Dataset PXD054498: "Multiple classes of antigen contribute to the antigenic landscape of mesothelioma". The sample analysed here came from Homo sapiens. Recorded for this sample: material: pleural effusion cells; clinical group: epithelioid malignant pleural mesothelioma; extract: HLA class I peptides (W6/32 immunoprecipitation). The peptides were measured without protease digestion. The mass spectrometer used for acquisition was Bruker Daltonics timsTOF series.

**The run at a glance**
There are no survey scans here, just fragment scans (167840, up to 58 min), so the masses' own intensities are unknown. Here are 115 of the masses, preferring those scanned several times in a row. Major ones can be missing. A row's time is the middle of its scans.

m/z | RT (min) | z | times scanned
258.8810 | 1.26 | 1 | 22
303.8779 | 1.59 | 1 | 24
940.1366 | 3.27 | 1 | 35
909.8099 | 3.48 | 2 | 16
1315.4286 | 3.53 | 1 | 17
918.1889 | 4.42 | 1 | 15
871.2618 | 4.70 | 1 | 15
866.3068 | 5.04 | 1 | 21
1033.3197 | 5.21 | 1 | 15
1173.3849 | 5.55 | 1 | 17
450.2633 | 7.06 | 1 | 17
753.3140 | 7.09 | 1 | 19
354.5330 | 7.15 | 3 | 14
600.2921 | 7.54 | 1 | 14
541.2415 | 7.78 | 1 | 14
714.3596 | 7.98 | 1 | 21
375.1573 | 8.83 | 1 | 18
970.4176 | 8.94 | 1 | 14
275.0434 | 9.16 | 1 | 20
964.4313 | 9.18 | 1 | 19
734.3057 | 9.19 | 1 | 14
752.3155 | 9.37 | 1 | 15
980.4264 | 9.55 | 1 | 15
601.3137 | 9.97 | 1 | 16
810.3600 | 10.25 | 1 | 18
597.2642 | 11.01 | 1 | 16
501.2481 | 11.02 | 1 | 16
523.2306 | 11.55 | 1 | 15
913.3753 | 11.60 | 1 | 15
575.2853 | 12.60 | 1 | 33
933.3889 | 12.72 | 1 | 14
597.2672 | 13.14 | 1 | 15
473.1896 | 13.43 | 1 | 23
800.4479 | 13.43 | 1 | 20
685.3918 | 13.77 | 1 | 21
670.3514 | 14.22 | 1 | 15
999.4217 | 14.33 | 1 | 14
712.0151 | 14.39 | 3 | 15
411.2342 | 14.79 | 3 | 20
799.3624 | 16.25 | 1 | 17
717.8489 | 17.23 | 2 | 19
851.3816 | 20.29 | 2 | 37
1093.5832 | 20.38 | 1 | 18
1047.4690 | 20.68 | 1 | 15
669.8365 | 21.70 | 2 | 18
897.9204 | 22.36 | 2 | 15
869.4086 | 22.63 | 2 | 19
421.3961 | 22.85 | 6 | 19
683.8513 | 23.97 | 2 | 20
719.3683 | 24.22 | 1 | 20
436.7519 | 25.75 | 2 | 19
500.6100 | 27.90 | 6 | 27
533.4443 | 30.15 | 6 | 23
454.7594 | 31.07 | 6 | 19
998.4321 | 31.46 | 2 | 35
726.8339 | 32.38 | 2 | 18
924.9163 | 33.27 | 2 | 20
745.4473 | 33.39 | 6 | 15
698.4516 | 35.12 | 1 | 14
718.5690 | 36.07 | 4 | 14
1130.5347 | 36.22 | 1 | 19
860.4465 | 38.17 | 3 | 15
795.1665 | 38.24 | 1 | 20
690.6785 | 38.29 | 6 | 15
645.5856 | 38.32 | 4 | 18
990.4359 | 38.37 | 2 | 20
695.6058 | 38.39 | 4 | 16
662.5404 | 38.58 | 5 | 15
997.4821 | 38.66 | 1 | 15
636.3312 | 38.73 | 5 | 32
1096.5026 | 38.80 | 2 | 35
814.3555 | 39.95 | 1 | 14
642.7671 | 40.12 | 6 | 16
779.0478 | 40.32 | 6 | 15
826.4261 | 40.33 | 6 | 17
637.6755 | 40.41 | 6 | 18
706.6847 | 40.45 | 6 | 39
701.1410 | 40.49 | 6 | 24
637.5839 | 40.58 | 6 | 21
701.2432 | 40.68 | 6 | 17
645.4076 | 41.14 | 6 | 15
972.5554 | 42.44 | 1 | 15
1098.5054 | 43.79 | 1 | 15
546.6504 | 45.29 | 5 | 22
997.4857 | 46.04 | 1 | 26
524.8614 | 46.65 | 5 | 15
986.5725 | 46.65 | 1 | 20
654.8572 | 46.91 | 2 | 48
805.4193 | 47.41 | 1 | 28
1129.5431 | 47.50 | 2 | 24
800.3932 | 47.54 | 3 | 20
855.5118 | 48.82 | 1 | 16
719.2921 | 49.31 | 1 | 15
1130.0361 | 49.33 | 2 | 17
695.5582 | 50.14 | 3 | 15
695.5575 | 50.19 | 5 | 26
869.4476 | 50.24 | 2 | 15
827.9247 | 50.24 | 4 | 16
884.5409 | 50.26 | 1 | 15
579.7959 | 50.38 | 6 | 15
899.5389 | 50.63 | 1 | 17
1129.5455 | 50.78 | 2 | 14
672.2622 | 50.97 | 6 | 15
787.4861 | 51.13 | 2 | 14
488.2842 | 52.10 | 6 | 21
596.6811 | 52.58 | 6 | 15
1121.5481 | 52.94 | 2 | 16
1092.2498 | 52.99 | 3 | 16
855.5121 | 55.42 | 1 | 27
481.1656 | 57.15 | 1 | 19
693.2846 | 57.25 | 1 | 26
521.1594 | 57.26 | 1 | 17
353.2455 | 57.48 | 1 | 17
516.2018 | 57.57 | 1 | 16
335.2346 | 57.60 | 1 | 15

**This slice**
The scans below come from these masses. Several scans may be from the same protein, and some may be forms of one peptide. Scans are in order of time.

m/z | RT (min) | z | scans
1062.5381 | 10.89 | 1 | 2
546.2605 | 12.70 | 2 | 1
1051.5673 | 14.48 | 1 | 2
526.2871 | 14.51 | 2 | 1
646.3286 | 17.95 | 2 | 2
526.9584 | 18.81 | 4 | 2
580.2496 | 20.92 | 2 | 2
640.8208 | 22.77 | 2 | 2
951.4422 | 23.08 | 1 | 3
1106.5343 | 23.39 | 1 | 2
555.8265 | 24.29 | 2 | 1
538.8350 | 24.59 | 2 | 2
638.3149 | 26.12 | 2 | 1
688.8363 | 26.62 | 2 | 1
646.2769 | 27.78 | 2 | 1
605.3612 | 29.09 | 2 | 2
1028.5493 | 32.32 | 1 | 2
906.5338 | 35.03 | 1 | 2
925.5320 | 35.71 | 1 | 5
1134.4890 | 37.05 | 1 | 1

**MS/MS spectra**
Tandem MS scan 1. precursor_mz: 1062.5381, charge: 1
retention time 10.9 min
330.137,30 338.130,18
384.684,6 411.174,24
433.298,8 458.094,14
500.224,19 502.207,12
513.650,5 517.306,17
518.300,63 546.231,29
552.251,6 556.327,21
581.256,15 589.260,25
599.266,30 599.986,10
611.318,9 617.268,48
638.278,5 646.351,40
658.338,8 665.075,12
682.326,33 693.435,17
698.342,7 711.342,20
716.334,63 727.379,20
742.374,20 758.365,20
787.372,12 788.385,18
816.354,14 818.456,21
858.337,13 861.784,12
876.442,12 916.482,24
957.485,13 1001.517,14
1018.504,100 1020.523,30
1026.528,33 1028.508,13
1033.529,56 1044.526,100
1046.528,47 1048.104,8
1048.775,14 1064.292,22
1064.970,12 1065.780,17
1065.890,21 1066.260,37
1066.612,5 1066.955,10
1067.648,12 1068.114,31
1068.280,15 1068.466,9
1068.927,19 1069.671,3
Marked peaks: {"y5": 517.306, "y6": 646.351, "b5": 546.231, "b6": 617.268, "b7": 716.334, "b8": 787.372, "y7-NH3": 758.365, "y9-H2O": 957.485, "b6-H2O": 599.266, "precursor-H2O": 1044.526}
Top hit: STVEEAVATR
How sure: 0.99

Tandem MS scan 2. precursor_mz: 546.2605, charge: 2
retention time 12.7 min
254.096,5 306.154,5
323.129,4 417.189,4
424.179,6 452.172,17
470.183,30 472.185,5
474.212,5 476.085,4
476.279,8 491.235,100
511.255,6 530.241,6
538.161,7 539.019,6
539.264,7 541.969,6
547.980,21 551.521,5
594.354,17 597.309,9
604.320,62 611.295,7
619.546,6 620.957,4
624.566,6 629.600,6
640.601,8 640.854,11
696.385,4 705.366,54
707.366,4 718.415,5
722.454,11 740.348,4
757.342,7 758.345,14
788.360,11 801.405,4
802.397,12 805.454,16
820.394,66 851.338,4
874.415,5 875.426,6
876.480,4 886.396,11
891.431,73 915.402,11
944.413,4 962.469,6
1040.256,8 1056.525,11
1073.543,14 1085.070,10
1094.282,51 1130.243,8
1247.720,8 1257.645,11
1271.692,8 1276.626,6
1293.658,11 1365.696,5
Marked peaks: {"y2": 306.154, "y4": 491.235, "y5": 604.320, "y6": 705.366, "y7": 820.394, "y8": 891.431, "y9": 962.469, "y3-NH3": 417.189, "y4-NH3": 474.212, "b5-H2O": 470.183}
Top hit: EAADTIGQMR
How sure: 0.99

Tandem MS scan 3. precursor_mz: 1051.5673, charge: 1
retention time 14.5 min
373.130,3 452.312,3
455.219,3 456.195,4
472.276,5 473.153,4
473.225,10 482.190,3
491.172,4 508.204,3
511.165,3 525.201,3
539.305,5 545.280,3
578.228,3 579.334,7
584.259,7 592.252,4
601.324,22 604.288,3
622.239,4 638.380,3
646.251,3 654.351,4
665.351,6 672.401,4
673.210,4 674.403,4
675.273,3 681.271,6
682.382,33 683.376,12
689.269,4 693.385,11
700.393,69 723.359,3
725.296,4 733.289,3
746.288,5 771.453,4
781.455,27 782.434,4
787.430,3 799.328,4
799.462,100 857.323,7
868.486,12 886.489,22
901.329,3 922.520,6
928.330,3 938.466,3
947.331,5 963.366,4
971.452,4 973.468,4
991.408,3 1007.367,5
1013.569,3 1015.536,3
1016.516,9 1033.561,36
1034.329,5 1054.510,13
Marked peaks: {"y5": 579.334, "y6": 693.385, "y8": 922.520, "b4": 473.225, "b5": 601.324, "b6": 700.393, "b7": 799.462, "b8": 886.489, "b4-H2O": 455.219, "b4-NH3": 456.195, "b6-H2O": 682.382, "b6-NH3": 683.376, "b7-H2O": 781.455, "b7-NH3": 782.434, "b8-H2O": 868.486, "a6": 672.401, "a7": 771.453, "precursor-H2O": 1033.561, "int TKNK": 472.276}
Top hit: ETKNKVVSF
How sure: 0.99

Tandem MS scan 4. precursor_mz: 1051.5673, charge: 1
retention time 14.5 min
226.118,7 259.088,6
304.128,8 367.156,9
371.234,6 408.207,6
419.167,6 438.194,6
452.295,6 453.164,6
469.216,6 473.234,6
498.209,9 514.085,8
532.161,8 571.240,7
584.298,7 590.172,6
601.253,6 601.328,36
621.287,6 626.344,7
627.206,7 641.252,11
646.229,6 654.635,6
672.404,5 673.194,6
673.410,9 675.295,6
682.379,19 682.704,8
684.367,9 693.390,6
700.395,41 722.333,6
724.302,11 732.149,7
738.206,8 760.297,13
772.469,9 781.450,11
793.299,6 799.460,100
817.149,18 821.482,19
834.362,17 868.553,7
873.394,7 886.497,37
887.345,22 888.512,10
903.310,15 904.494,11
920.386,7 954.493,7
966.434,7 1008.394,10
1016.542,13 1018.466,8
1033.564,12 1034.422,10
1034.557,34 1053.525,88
Same precursor as scan 3 and at about the same time. The peaks in common include scan 3's b4, b5, b6, b7, b8 and y6.
Marked peaks: {"y6": 693.390, "y7": 821.482, "b4": 473.234, "b5": 601.328, "b6": 700.395, "b7": 799.460, "b8": 886.497, "b5-NH3": 584.298, "b6-H2O": 682.379, "b7-H2O": 781.450, "a6": 672.404, "precursor-H2O": 1033.564, "precursor-NH3": 1034.557, "int KNK": 371.234}
Top hit: ETKNKVVSF
How sure: 0.99

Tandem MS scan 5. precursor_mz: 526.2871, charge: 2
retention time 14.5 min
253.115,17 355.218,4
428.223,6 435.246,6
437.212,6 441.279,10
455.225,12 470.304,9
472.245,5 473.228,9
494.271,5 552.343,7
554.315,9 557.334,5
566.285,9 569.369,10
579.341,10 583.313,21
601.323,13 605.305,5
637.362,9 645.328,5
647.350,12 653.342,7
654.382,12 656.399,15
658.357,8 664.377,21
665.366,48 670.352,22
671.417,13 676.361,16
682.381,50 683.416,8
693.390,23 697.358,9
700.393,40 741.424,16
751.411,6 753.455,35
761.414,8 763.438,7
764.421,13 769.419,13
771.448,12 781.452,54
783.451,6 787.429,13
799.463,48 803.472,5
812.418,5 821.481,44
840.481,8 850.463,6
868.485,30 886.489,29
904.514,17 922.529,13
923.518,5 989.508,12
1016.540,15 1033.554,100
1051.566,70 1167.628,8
Same neutral mass as scan 3, in a different charge state and at about the same time. The peaks in common include that scan's b4, b5, b6, b7, b8, y5, y6 and y8.
Marked peaks: {"y2": 253.115, "y5": 579.341, "y6": 693.390, "y7": 821.481, "y8": 922.529, "b4": 473.228, "b5": 601.323, "b6": 700.393, "b7": 799.463, "b8": 886.489, "y6-NH3": 676.361, "y7-H2O": 803.472, "y8-H2O": 904.514, "b4-H2O": 455.225, "b5-H2O": 583.313, "b6-H2O": 682.381, "b7-H2O": 781.452, "b8-H2O": 868.485, "precursor": 1051.566, "int NKVV": 441.279, "int KNKV": 470.304, "y8+i": 923.518}
Top hit: ETKNKVVSF
How sure: 0.99

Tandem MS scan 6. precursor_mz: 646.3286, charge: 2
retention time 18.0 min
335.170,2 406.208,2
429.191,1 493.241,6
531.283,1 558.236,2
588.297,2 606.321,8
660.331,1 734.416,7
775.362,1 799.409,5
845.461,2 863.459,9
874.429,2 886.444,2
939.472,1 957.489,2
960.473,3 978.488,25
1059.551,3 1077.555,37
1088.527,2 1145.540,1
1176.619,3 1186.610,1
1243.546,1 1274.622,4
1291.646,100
Marked peaks: {"y3": 335.170, "y4": 406.208, "y5": 493.241, "y6": 606.321, "y7": 734.416, "y8": 863.459, "y9": 978.488, "y10": 1077.555, "y11": 1176.619, "b4": 429.191, "b5": 558.236, "b7": 799.409, "b8": 886.444, "b9": 957.489, "b10": 1088.527, "b11": 1145.540, "y8-H2O": 845.461, "y9-H2O": 960.473, "y10-H2O": 1059.551, "b9-H2O": 939.472, "precursor": 1291.646}
Top hit: DVVDEKISAMGK
How sure: 0.99

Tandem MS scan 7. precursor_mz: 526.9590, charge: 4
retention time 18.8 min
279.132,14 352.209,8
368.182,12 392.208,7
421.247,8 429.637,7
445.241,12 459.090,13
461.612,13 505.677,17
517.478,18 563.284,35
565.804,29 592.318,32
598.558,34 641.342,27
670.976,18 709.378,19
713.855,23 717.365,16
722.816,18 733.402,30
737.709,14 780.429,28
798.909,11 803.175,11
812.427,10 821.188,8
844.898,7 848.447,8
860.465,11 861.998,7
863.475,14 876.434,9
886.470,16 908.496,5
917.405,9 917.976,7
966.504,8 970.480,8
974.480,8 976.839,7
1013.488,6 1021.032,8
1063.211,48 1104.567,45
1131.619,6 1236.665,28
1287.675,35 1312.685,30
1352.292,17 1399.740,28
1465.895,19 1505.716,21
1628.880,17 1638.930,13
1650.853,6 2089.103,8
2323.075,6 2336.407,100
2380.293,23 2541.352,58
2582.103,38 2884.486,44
Marked peaks: no ion series assigned
Top hit: unknown

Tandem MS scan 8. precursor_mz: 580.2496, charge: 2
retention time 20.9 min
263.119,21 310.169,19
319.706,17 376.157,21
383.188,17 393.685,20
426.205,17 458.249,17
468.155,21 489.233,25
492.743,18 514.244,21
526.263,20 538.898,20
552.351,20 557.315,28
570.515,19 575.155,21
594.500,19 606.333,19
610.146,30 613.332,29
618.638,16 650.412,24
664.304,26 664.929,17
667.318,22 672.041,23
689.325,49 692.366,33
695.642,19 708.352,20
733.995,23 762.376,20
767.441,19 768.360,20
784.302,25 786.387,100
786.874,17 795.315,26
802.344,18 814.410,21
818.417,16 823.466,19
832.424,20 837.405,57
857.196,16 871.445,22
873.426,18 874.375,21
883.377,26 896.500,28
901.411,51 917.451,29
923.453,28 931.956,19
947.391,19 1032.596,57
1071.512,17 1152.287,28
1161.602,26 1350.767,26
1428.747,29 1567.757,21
Marked peaks: {"y2": 310.169, "y4": 526.263, "y5": 689.325, "y6": 786.387, "y6(2+)": 393.685, "y7": 901.411, "y7-H2O": 883.377}
Top hit: EEDPYICKY
How sure: 0.99

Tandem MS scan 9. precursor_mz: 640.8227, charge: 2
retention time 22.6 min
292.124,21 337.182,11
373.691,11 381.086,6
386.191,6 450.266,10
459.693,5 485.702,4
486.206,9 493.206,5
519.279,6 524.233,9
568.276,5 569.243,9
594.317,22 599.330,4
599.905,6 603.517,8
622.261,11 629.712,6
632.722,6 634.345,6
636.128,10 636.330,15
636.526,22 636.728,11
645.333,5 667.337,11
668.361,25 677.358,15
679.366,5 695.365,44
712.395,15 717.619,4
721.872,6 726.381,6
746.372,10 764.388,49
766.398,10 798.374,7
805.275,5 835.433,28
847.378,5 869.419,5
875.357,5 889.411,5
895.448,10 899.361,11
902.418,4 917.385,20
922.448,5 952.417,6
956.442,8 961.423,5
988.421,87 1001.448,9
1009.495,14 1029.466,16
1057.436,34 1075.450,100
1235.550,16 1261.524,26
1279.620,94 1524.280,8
Marked peaks: no ion series assigned
Top hit: not identified

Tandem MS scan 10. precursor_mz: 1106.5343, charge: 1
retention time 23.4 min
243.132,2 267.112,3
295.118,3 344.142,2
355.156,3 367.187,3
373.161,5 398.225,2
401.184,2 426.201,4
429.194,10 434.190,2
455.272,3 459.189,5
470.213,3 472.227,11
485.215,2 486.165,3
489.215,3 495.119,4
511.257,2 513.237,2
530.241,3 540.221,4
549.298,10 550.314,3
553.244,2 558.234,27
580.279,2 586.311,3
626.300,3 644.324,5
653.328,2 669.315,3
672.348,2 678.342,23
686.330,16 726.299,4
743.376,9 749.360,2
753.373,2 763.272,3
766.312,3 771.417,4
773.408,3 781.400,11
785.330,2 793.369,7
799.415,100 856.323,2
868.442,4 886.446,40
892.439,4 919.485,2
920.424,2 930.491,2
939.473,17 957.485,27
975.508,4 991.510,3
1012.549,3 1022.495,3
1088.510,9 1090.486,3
Against scan 6, this peptide measures about 185.12 Da lighter. The peaks in common include scan 6's b4, b5, b7, b8 and b9. Shifted by that mass: that scan's y7 to 549.298 (y5 here), y8 to 678.342 (y6 here), y9 to 793.369 (y7 here), y10 to 892.439 (y8 here), y11 to 991.510 (y9 here).
Marked peaks: {"y5": 549.298, "y6": 678.342, "y7": 793.369, "y8": 892.439, "y9": 991.510, "b4": 429.194, "b5": 558.234, "b6": 686.330, "b7": 799.415, "b8": 886.446, "b9": 957.485, "b5-H2O": 540.221, "b7-H2O": 781.400, "b8-H2O": 868.442, "b9-H2O": 939.473, "a5": 530.241, "a7": 771.417, "precursor-H2O": 1088.510, "int VDE": 344.142}
Top hit: DVVDEKISAM
How sure: 0.99

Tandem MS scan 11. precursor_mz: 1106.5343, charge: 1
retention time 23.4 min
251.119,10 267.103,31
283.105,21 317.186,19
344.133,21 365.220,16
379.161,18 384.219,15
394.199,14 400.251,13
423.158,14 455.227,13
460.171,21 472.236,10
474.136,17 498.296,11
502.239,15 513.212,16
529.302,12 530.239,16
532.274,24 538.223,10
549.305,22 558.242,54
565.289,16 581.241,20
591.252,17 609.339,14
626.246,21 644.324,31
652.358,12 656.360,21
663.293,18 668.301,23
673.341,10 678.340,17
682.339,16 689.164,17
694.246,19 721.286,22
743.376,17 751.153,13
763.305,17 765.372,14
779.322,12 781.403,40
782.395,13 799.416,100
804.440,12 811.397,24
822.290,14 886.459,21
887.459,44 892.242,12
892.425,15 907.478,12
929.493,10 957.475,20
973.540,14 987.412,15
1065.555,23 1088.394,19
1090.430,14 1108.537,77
The same precursor as scan 10 and at about the same time. Recurring here: scan 10's b5, b7, b8, b9, y5, y6 and y8.
Marked peaks: {"y5": 549.305, "y6": 678.340, "y8": 892.425, "b5": 558.242, "b7": 799.416, "b8": 886.459, "b9": 957.475, "y5-NH3": 532.274, "y9-H2O": 973.540, "b6-H2O": 668.301, "b7-H2O": 781.403, "b7-NH3": 782.395, "a5": 530.239, "a9": 929.493, "int KISA": 400.251, "int VDEK": 472.236}
Top hit: DVVDEKISAM
How sure: 0.99

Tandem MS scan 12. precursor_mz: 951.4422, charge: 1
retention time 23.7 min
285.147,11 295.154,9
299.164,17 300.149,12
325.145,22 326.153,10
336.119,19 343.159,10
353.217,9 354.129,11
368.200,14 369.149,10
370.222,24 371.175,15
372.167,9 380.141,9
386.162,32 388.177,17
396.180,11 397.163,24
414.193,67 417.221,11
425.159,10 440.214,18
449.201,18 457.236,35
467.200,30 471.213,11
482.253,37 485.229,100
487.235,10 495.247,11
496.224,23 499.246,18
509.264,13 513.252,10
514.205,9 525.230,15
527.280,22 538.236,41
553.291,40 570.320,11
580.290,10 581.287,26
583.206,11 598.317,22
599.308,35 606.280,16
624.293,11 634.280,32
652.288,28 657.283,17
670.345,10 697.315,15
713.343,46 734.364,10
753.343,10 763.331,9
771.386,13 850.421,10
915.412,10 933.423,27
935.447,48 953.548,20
Marked peaks: {"y3": 354.129, "y4": 467.200, "y5": 538.236, "y6": 652.288, "b3": 300.149, "b4": 414.193, "b5": 485.229, "b6": 598.317, "b7": 713.343, "y3-H2O": 336.119, "y4-H2O": 449.201, "y6-H2O": 634.280, "y7-NH3": 734.364, "b4-H2O": 396.180, "b4-NH3": 397.163, "b6-H2O": 580.290, "b6-NH3": 581.287, "b8-NH3": 753.343, "a5": 457.236, "a6": 570.320, "precursor-H2O": 933.423, "int VNA": 285.147, "int NAL": 299.164, "int EVN-H2O": 325.145, "int EVN": 343.159, "int EVN-H2O+i": 326.153}
Top hit: AEVNALDGY
How sure: 0.99

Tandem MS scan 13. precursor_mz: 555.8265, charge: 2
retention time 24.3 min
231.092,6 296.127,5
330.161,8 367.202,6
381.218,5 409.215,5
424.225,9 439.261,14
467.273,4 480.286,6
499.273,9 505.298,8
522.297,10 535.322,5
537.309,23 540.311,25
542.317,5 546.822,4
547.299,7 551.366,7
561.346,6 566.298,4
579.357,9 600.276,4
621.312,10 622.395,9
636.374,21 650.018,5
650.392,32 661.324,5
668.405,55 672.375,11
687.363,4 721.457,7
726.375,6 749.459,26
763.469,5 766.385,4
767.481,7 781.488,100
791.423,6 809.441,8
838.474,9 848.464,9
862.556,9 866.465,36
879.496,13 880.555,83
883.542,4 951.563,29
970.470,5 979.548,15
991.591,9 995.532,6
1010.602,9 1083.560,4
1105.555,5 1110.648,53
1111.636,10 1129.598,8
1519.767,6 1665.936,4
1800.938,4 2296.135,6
Marked peaks: {"y4": 439.261, "y5": 540.311, "y6": 668.405, "y7": 781.488, "y8": 880.555, "y9(2+)": 505.298, "b2": 231.092, "b3": 330.161, "b6": 672.375, "b7": 809.441, "b8": 866.465, "b9": 979.548, "y5-H2O": 522.297, "y6-H2O": 650.392, "y7-H2O": 763.469, "y8-H2O": 862.556, "y9-H2O": 991.591, "b7-H2O": 791.423, "b8-H2O": 848.464, "a8": 838.474, "a9": 951.563, "precursor-H2O(2+)": 546.822, "precursor-NH3(2+)": 547.299, "precursor": 1110.648, "int THG": 296.127, "int KTH": 367.202, "int THGL": 409.215, "int KTHG": 424.225, "int LKTH": 480.286, "precursor+i": 1111.636}
Top hit: TEVLKTHGLL
How sure: 0.99

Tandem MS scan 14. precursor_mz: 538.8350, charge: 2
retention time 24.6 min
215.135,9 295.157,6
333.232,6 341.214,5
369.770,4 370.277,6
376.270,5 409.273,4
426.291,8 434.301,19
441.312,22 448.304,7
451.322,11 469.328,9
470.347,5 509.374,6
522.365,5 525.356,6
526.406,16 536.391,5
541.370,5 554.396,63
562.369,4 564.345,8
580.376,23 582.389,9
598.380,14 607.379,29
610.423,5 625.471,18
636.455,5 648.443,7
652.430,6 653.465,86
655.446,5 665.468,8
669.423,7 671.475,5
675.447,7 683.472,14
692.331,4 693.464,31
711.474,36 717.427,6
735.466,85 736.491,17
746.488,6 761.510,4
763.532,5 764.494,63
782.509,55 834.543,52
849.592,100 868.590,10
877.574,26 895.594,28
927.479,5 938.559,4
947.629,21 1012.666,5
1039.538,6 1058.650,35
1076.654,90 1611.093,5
Marked peaks: {"y5": 607.379, "y6": 735.466, "y7": 834.543, "y8": 947.629, "b5": 598.380, "b6": 711.474, "b7": 782.509, "b8": 895.594, "b8(2+)": 448.304, "b5-H2O": 580.376, "b6-H2O": 693.464, "b7-H2O": 764.494, "b8-H2O": 877.574, "a2": 215.135, "a6": 683.472, "precursor": 1076.654, "int KKI": 370.277, "int KKIA": 441.312}
Top hit: ELVKKIAIY
How sure: 0.99

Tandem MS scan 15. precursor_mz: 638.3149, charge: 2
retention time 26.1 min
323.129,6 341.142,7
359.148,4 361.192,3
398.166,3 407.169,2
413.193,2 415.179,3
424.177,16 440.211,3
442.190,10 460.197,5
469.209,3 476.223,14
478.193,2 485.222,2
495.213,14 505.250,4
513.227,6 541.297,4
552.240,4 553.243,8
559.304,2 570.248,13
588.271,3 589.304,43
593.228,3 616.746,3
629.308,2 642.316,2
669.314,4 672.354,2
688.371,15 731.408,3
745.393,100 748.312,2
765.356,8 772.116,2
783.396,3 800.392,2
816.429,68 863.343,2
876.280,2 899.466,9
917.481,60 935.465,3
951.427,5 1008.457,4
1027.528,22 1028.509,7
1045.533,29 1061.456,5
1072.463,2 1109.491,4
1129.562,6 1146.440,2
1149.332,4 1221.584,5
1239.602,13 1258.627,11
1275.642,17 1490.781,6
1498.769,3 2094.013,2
Marked peaks: {"y2": 361.192, "y3": 476.223, "y4": 589.304, "y5": 688.371, "y6": 745.393, "y7": 816.429, "y8": 917.481, "y9": 1045.533, "b3": 359.148, "b4": 460.197, "b6": 588.271, "b8": 800.392, "y8-H2O": 899.466, "y9-H2O": 1027.528, "y9-NH3": 1028.509, "y10-NH3": 1129.562, "b3-H2O": 341.142, "b4-H2O": 442.190, "b5-H2O": 513.227, "b6-H2O": 570.248, "b7-H2O": 669.314, "b8-NH3": 783.396, "precursor-H2O(2+)": 629.308}
Top hit: ETQTAGVIDRW
How sure: 0.99

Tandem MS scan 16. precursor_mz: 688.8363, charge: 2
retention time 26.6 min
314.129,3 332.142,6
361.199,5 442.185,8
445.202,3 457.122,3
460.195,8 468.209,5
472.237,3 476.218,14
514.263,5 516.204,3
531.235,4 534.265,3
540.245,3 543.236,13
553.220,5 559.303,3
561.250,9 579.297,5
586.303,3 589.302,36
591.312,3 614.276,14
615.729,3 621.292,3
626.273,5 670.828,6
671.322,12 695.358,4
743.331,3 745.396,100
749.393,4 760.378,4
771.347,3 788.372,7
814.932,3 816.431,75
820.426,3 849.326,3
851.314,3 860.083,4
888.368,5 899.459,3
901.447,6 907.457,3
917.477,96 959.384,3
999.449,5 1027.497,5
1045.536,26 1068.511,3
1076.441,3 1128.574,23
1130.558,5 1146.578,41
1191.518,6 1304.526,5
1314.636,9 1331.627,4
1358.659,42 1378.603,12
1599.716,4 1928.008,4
Relative to scan 15, the neutral mass is about 101.04 Da heavier. Recurring here: scan 15's y2, y3, y4, y6, y7, y8 and y9. Shifted by that mass: scan 15's b3 to 460.195 (b4 here), b4 to 561.250 (b5 here), b8 to 901.447 (b9 here).
Marked peaks: {"y2": 361.199, "y3": 476.218, "y4": 589.302, "y6": 745.396, "y7": 816.431, "y8": 917.477, "y9": 1045.536, "y10": 1146.578, "b3": 332.142, "b4": 460.195, "b5": 561.250, "b8": 788.372, "b9": 901.447, "y8-H2O": 899.459, "y9-H2O(2+)": 514.263, "y10-H2O": 1128.574, "b3-H2O": 314.129, "b4-H2O": 442.185, "b5-H2O": 543.236, "b6-H2O": 614.276, "b8-NH3": 771.347, "b10-NH3": 999.449, "a8": 760.378}
Top hit: TETQTAGVIDRW
How sure: 0.99

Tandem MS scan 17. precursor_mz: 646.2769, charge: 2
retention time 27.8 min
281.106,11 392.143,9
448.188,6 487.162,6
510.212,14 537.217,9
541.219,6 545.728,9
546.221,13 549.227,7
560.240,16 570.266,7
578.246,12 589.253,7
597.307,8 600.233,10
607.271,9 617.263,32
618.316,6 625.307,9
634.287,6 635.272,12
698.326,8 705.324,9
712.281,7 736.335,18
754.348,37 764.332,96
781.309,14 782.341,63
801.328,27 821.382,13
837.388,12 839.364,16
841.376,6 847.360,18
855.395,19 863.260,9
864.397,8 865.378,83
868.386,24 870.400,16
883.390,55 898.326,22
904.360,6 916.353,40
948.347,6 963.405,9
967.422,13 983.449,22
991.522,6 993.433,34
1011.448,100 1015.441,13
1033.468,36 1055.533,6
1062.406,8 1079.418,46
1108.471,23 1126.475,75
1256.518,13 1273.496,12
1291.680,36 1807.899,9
Marked peaks: {"y2": 281.106, "y4": 510.212, "y7": 870.400, "y8": 1033.468, "b4": 578.246, "b5": 635.272, "b6": 782.341, "b7": 883.390, "b8": 1011.448, "b9": 1126.475, "y3-NH3": 392.143, "y8-H2O": 1015.441, "b4-H2O": 560.240, "b5-H2O": 617.263, "b6-H2O": 764.332, "b7-H2O": 865.378, "b8-H2O": 993.433, "b9-H2O": 1108.471, "a5": 607.271, "a6": 754.348, "a7": 855.395, "a8": 983.449}
Top hit: EEYRGFTQDF
How sure: 0.99
Likely co-fragmented peptide: DVYDCQVEHW [z=2] - y4 570.266, y5 698.326, y6 801.328, y7 916.353, y8 1079.418

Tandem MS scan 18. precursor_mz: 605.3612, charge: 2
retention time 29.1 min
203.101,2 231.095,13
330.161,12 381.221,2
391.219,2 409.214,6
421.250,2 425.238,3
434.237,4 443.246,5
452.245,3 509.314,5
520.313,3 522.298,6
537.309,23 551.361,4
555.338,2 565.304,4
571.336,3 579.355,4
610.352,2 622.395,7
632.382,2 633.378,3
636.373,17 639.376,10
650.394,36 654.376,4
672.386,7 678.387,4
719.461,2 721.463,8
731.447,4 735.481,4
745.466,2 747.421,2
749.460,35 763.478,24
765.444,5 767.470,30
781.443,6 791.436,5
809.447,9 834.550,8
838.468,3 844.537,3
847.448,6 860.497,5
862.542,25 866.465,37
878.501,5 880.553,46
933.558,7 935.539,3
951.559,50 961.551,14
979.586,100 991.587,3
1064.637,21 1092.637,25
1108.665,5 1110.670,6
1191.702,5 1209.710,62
Compared with scan 13, the neutral mass is about 99.07 Da heavier. Recurring here: scan 13's b2, b3, b6, b7 and b8. Moved by the same mass: scan 13's y5 to 639.376 (y6 here), y6 to 767.470 (y7 here), y7 to 880.553 (y8 here).
Marked peaks: {"y6": 639.376, "y7": 767.470, "y8": 880.553, "y10": 1108.665, "b2": 231.095, "b3": 330.161, "b4": 443.246, "b5": 571.336, "b6": 672.386, "b7": 809.447, "b8": 866.465, "b10": 1092.637, "y7-H2O": 749.460, "y8-H2O": 862.542, "b4-H2O": 425.238, "b6-H2O": 654.376, "b7-H2O": 791.436, "a2": 203.101, "a7": 781.443, "a8": 838.468, "a10": 1064.637, "precursor": 1209.710, "int THGL": 409.214, "int HGLL": 421.250}
Top hit: TEVLKTHGLLV
How sure: 0.99

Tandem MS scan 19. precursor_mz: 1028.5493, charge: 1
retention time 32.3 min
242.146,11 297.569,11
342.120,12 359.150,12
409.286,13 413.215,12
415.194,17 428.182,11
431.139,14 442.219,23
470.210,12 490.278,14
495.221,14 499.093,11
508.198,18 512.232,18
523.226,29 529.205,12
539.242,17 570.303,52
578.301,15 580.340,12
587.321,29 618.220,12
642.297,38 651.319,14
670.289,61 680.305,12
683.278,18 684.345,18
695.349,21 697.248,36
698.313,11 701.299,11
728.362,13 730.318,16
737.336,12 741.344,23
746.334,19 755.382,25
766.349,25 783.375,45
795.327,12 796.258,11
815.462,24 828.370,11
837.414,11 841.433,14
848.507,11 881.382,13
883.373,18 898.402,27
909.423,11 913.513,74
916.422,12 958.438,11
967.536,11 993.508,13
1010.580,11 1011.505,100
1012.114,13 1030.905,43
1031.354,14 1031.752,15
Marked peaks: {"y4": 490.278, "y5": 587.321, "y8": 913.513, "b4": 442.219, "b7": 741.344, "y5-NH3": 570.303, "y6-NH3": 684.345, "b8-NH3": 837.414, "precursor-NH3": 1011.505, "int PMAL": 413.215}
Top hit: DVINPMALR
How sure: 0.98

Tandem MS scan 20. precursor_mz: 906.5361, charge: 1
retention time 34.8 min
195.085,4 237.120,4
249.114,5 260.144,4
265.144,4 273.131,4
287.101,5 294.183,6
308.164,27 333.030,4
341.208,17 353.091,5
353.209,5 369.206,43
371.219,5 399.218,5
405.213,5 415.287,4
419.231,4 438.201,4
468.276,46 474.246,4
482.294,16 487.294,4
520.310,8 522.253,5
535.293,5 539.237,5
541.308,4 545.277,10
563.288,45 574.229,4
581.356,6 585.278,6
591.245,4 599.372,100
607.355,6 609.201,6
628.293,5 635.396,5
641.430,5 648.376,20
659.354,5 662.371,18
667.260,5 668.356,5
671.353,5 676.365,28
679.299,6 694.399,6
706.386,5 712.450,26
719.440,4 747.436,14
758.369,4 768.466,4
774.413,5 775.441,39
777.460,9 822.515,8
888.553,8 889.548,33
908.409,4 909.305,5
Marked peaks: {"y4": 415.287, "y6": 599.372, "y7": 712.450, "b2": 195.085, "b3": 308.164, "b4": 405.213, "b6": 563.288, "b7": 676.365, "b8": 775.441, "y6-H2O": 581.356, "b5-H2O": 474.246, "b6-H2O": 545.277, "a6": 535.293, "a7": 648.376, "a8": 747.436, "int IPSA": 369.206, "int SAIV": 371.219, "int PSAIV": 468.276}
Top hit: GHIPSAIVL
How sure: 0.99

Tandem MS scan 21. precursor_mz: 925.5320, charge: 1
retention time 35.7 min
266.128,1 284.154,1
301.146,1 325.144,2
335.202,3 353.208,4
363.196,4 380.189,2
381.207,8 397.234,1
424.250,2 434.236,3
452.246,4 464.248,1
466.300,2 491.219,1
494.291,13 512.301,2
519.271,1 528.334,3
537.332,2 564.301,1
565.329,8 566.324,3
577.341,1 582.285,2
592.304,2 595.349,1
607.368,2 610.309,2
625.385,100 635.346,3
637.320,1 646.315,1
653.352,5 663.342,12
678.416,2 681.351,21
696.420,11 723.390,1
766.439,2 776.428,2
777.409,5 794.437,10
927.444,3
Marked peaks: {"y5": 528.334, "y6": 625.385, "y7": 696.420, "b3": 301.146, "b6": 582.285, "b7": 681.351, "b8": 794.437, "y6-H2O": 607.368, "y7-H2O": 678.416, "b4-H2O": 380.189, "b7-H2O": 663.342, "b8-H2O": 776.428, "b8-NH3": 777.409, "a7": 653.352, "a8": 766.439, "int PSV": 284.154, "int PPSV": 381.207, "int PSVI": 397.234, "int PPSVI": 494.291}
Top hit: TQAPPSVIL
How sure: 0.99

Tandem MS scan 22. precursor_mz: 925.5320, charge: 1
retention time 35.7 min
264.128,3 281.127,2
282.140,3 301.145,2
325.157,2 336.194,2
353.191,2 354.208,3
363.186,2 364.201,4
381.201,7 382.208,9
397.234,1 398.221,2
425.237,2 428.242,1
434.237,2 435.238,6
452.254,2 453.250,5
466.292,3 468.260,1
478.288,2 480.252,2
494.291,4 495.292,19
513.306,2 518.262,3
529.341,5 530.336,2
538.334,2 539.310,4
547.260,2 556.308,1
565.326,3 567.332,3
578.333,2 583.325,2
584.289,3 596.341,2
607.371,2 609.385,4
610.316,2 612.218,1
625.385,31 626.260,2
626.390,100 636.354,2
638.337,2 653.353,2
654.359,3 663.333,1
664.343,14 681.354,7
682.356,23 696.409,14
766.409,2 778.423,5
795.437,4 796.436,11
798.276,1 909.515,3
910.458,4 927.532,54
The same precursor as scan 21 and at about the same time. Recurring here: that scan's b3, b7, y6 and y7.
Marked peaks: {"y6": 625.385, "y7": 696.409, "b3": 301.145, "b7": 681.354, "y6-H2O": 607.371, "b7-H2O": 663.333, "b7-NH3": 664.343, "a7": 653.353}
Top hit: TQAPPSVIL
How sure: 0.90

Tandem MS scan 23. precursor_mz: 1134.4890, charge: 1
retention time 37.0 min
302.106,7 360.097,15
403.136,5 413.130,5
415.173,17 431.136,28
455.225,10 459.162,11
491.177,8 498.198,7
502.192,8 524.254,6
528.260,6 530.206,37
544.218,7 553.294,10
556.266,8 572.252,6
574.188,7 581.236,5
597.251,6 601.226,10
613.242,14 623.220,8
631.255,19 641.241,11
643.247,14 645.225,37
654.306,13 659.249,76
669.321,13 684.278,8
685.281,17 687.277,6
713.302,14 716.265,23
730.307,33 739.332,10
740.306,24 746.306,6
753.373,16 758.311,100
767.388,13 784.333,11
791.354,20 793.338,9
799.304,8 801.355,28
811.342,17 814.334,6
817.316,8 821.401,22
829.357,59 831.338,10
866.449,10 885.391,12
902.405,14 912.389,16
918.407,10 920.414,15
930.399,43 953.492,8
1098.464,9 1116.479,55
Marked peaks: {"b4": 415.173, "b5": 530.206, "b6": 659.249, "b7": 758.311, "b8": 829.357, "b9": 930.399, "y7-H2O": 817.316, "b6-H2O": 641.241, "b7-H2O": 740.306, "b8-H2O": 811.342, "b9-H2O": 912.389, "a6": 631.255, "a8": 801.355, "a9": 902.405, "precursor-H2O": 1116.479, "int DDE": 360.097, "int ADDE": 431.136, "int DDEV": 459.162}
Top hit: DIADDEVATW
How sure: 0.99

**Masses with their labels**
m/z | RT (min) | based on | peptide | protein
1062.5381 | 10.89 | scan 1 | STVEEAVATR | ACIN1
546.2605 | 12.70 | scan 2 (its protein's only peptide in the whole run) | EAADTIGQMR | COG1 (rests on one peptide)
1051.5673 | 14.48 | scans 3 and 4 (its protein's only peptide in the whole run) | ETKNKVVSF | FIRRM (rests on one peptide)
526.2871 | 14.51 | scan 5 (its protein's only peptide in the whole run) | ETKNKVVSF | FIRRM (rests on one peptide)
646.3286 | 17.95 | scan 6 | DVVDEKISAMGK | TRAPPC2L
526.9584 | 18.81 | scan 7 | no label | -
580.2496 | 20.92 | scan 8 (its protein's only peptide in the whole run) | EEDPYICKY | ZNF639 (rests on one peptide)
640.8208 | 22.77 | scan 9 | no label | -
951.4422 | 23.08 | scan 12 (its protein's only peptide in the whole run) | AEVNALDGY | ASB8 (rests on one peptide)
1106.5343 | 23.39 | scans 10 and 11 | DVVDEKISAM | TRAPPC2L
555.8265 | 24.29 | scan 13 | TEVLKTHGLL | RPL13A
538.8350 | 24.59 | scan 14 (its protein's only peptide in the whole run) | ELVKKIAIY | IFT122 (rests on one peptide)
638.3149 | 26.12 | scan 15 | ETQTAGVIDRW | SYNE1
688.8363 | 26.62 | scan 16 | TETQTAGVIDRW | SYNE1
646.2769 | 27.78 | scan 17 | EEYRGFTQDF | SART1
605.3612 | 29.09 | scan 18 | TEVLKTHGLLV | RPL13A
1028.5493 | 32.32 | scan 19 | DVINPMALR | SART1
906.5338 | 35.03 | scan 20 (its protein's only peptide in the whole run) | GHIPSAIVL | SEMA6D (rests on one peptide)
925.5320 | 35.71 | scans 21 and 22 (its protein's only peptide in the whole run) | TQAPPSVIL | DENND6A (rests on one peptide)
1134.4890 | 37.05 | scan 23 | DIADDEVATW | SYNE1

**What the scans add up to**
- Scans 6, 10 and 11: 2 peptides of Trafficking protein particle complex subunit 2-like protein (TRAPPC2L, Q9UL33). These scans cover residues 37-48 of its 140 residues.
- Scans 13 and 18: 2 peptides of Large ribosomal subunit protein uL13 (RPL13A, P40429). These scans cover residues 193-203 of its 203 residues.
- Scans 15, 16 and 23: 3 peptides of Nesprin-1 (SYNE1, Q8NF91). These scans cover residues 7273-7282 and 8410-8421 of its 8797 residues.
- Scans 17 and 19: 2 peptides of U4/U6.U5 tri-snRNP-associated protein 1 (SART1, O43290). These scans cover residues 154-162 and 689-698 of its 800 residues.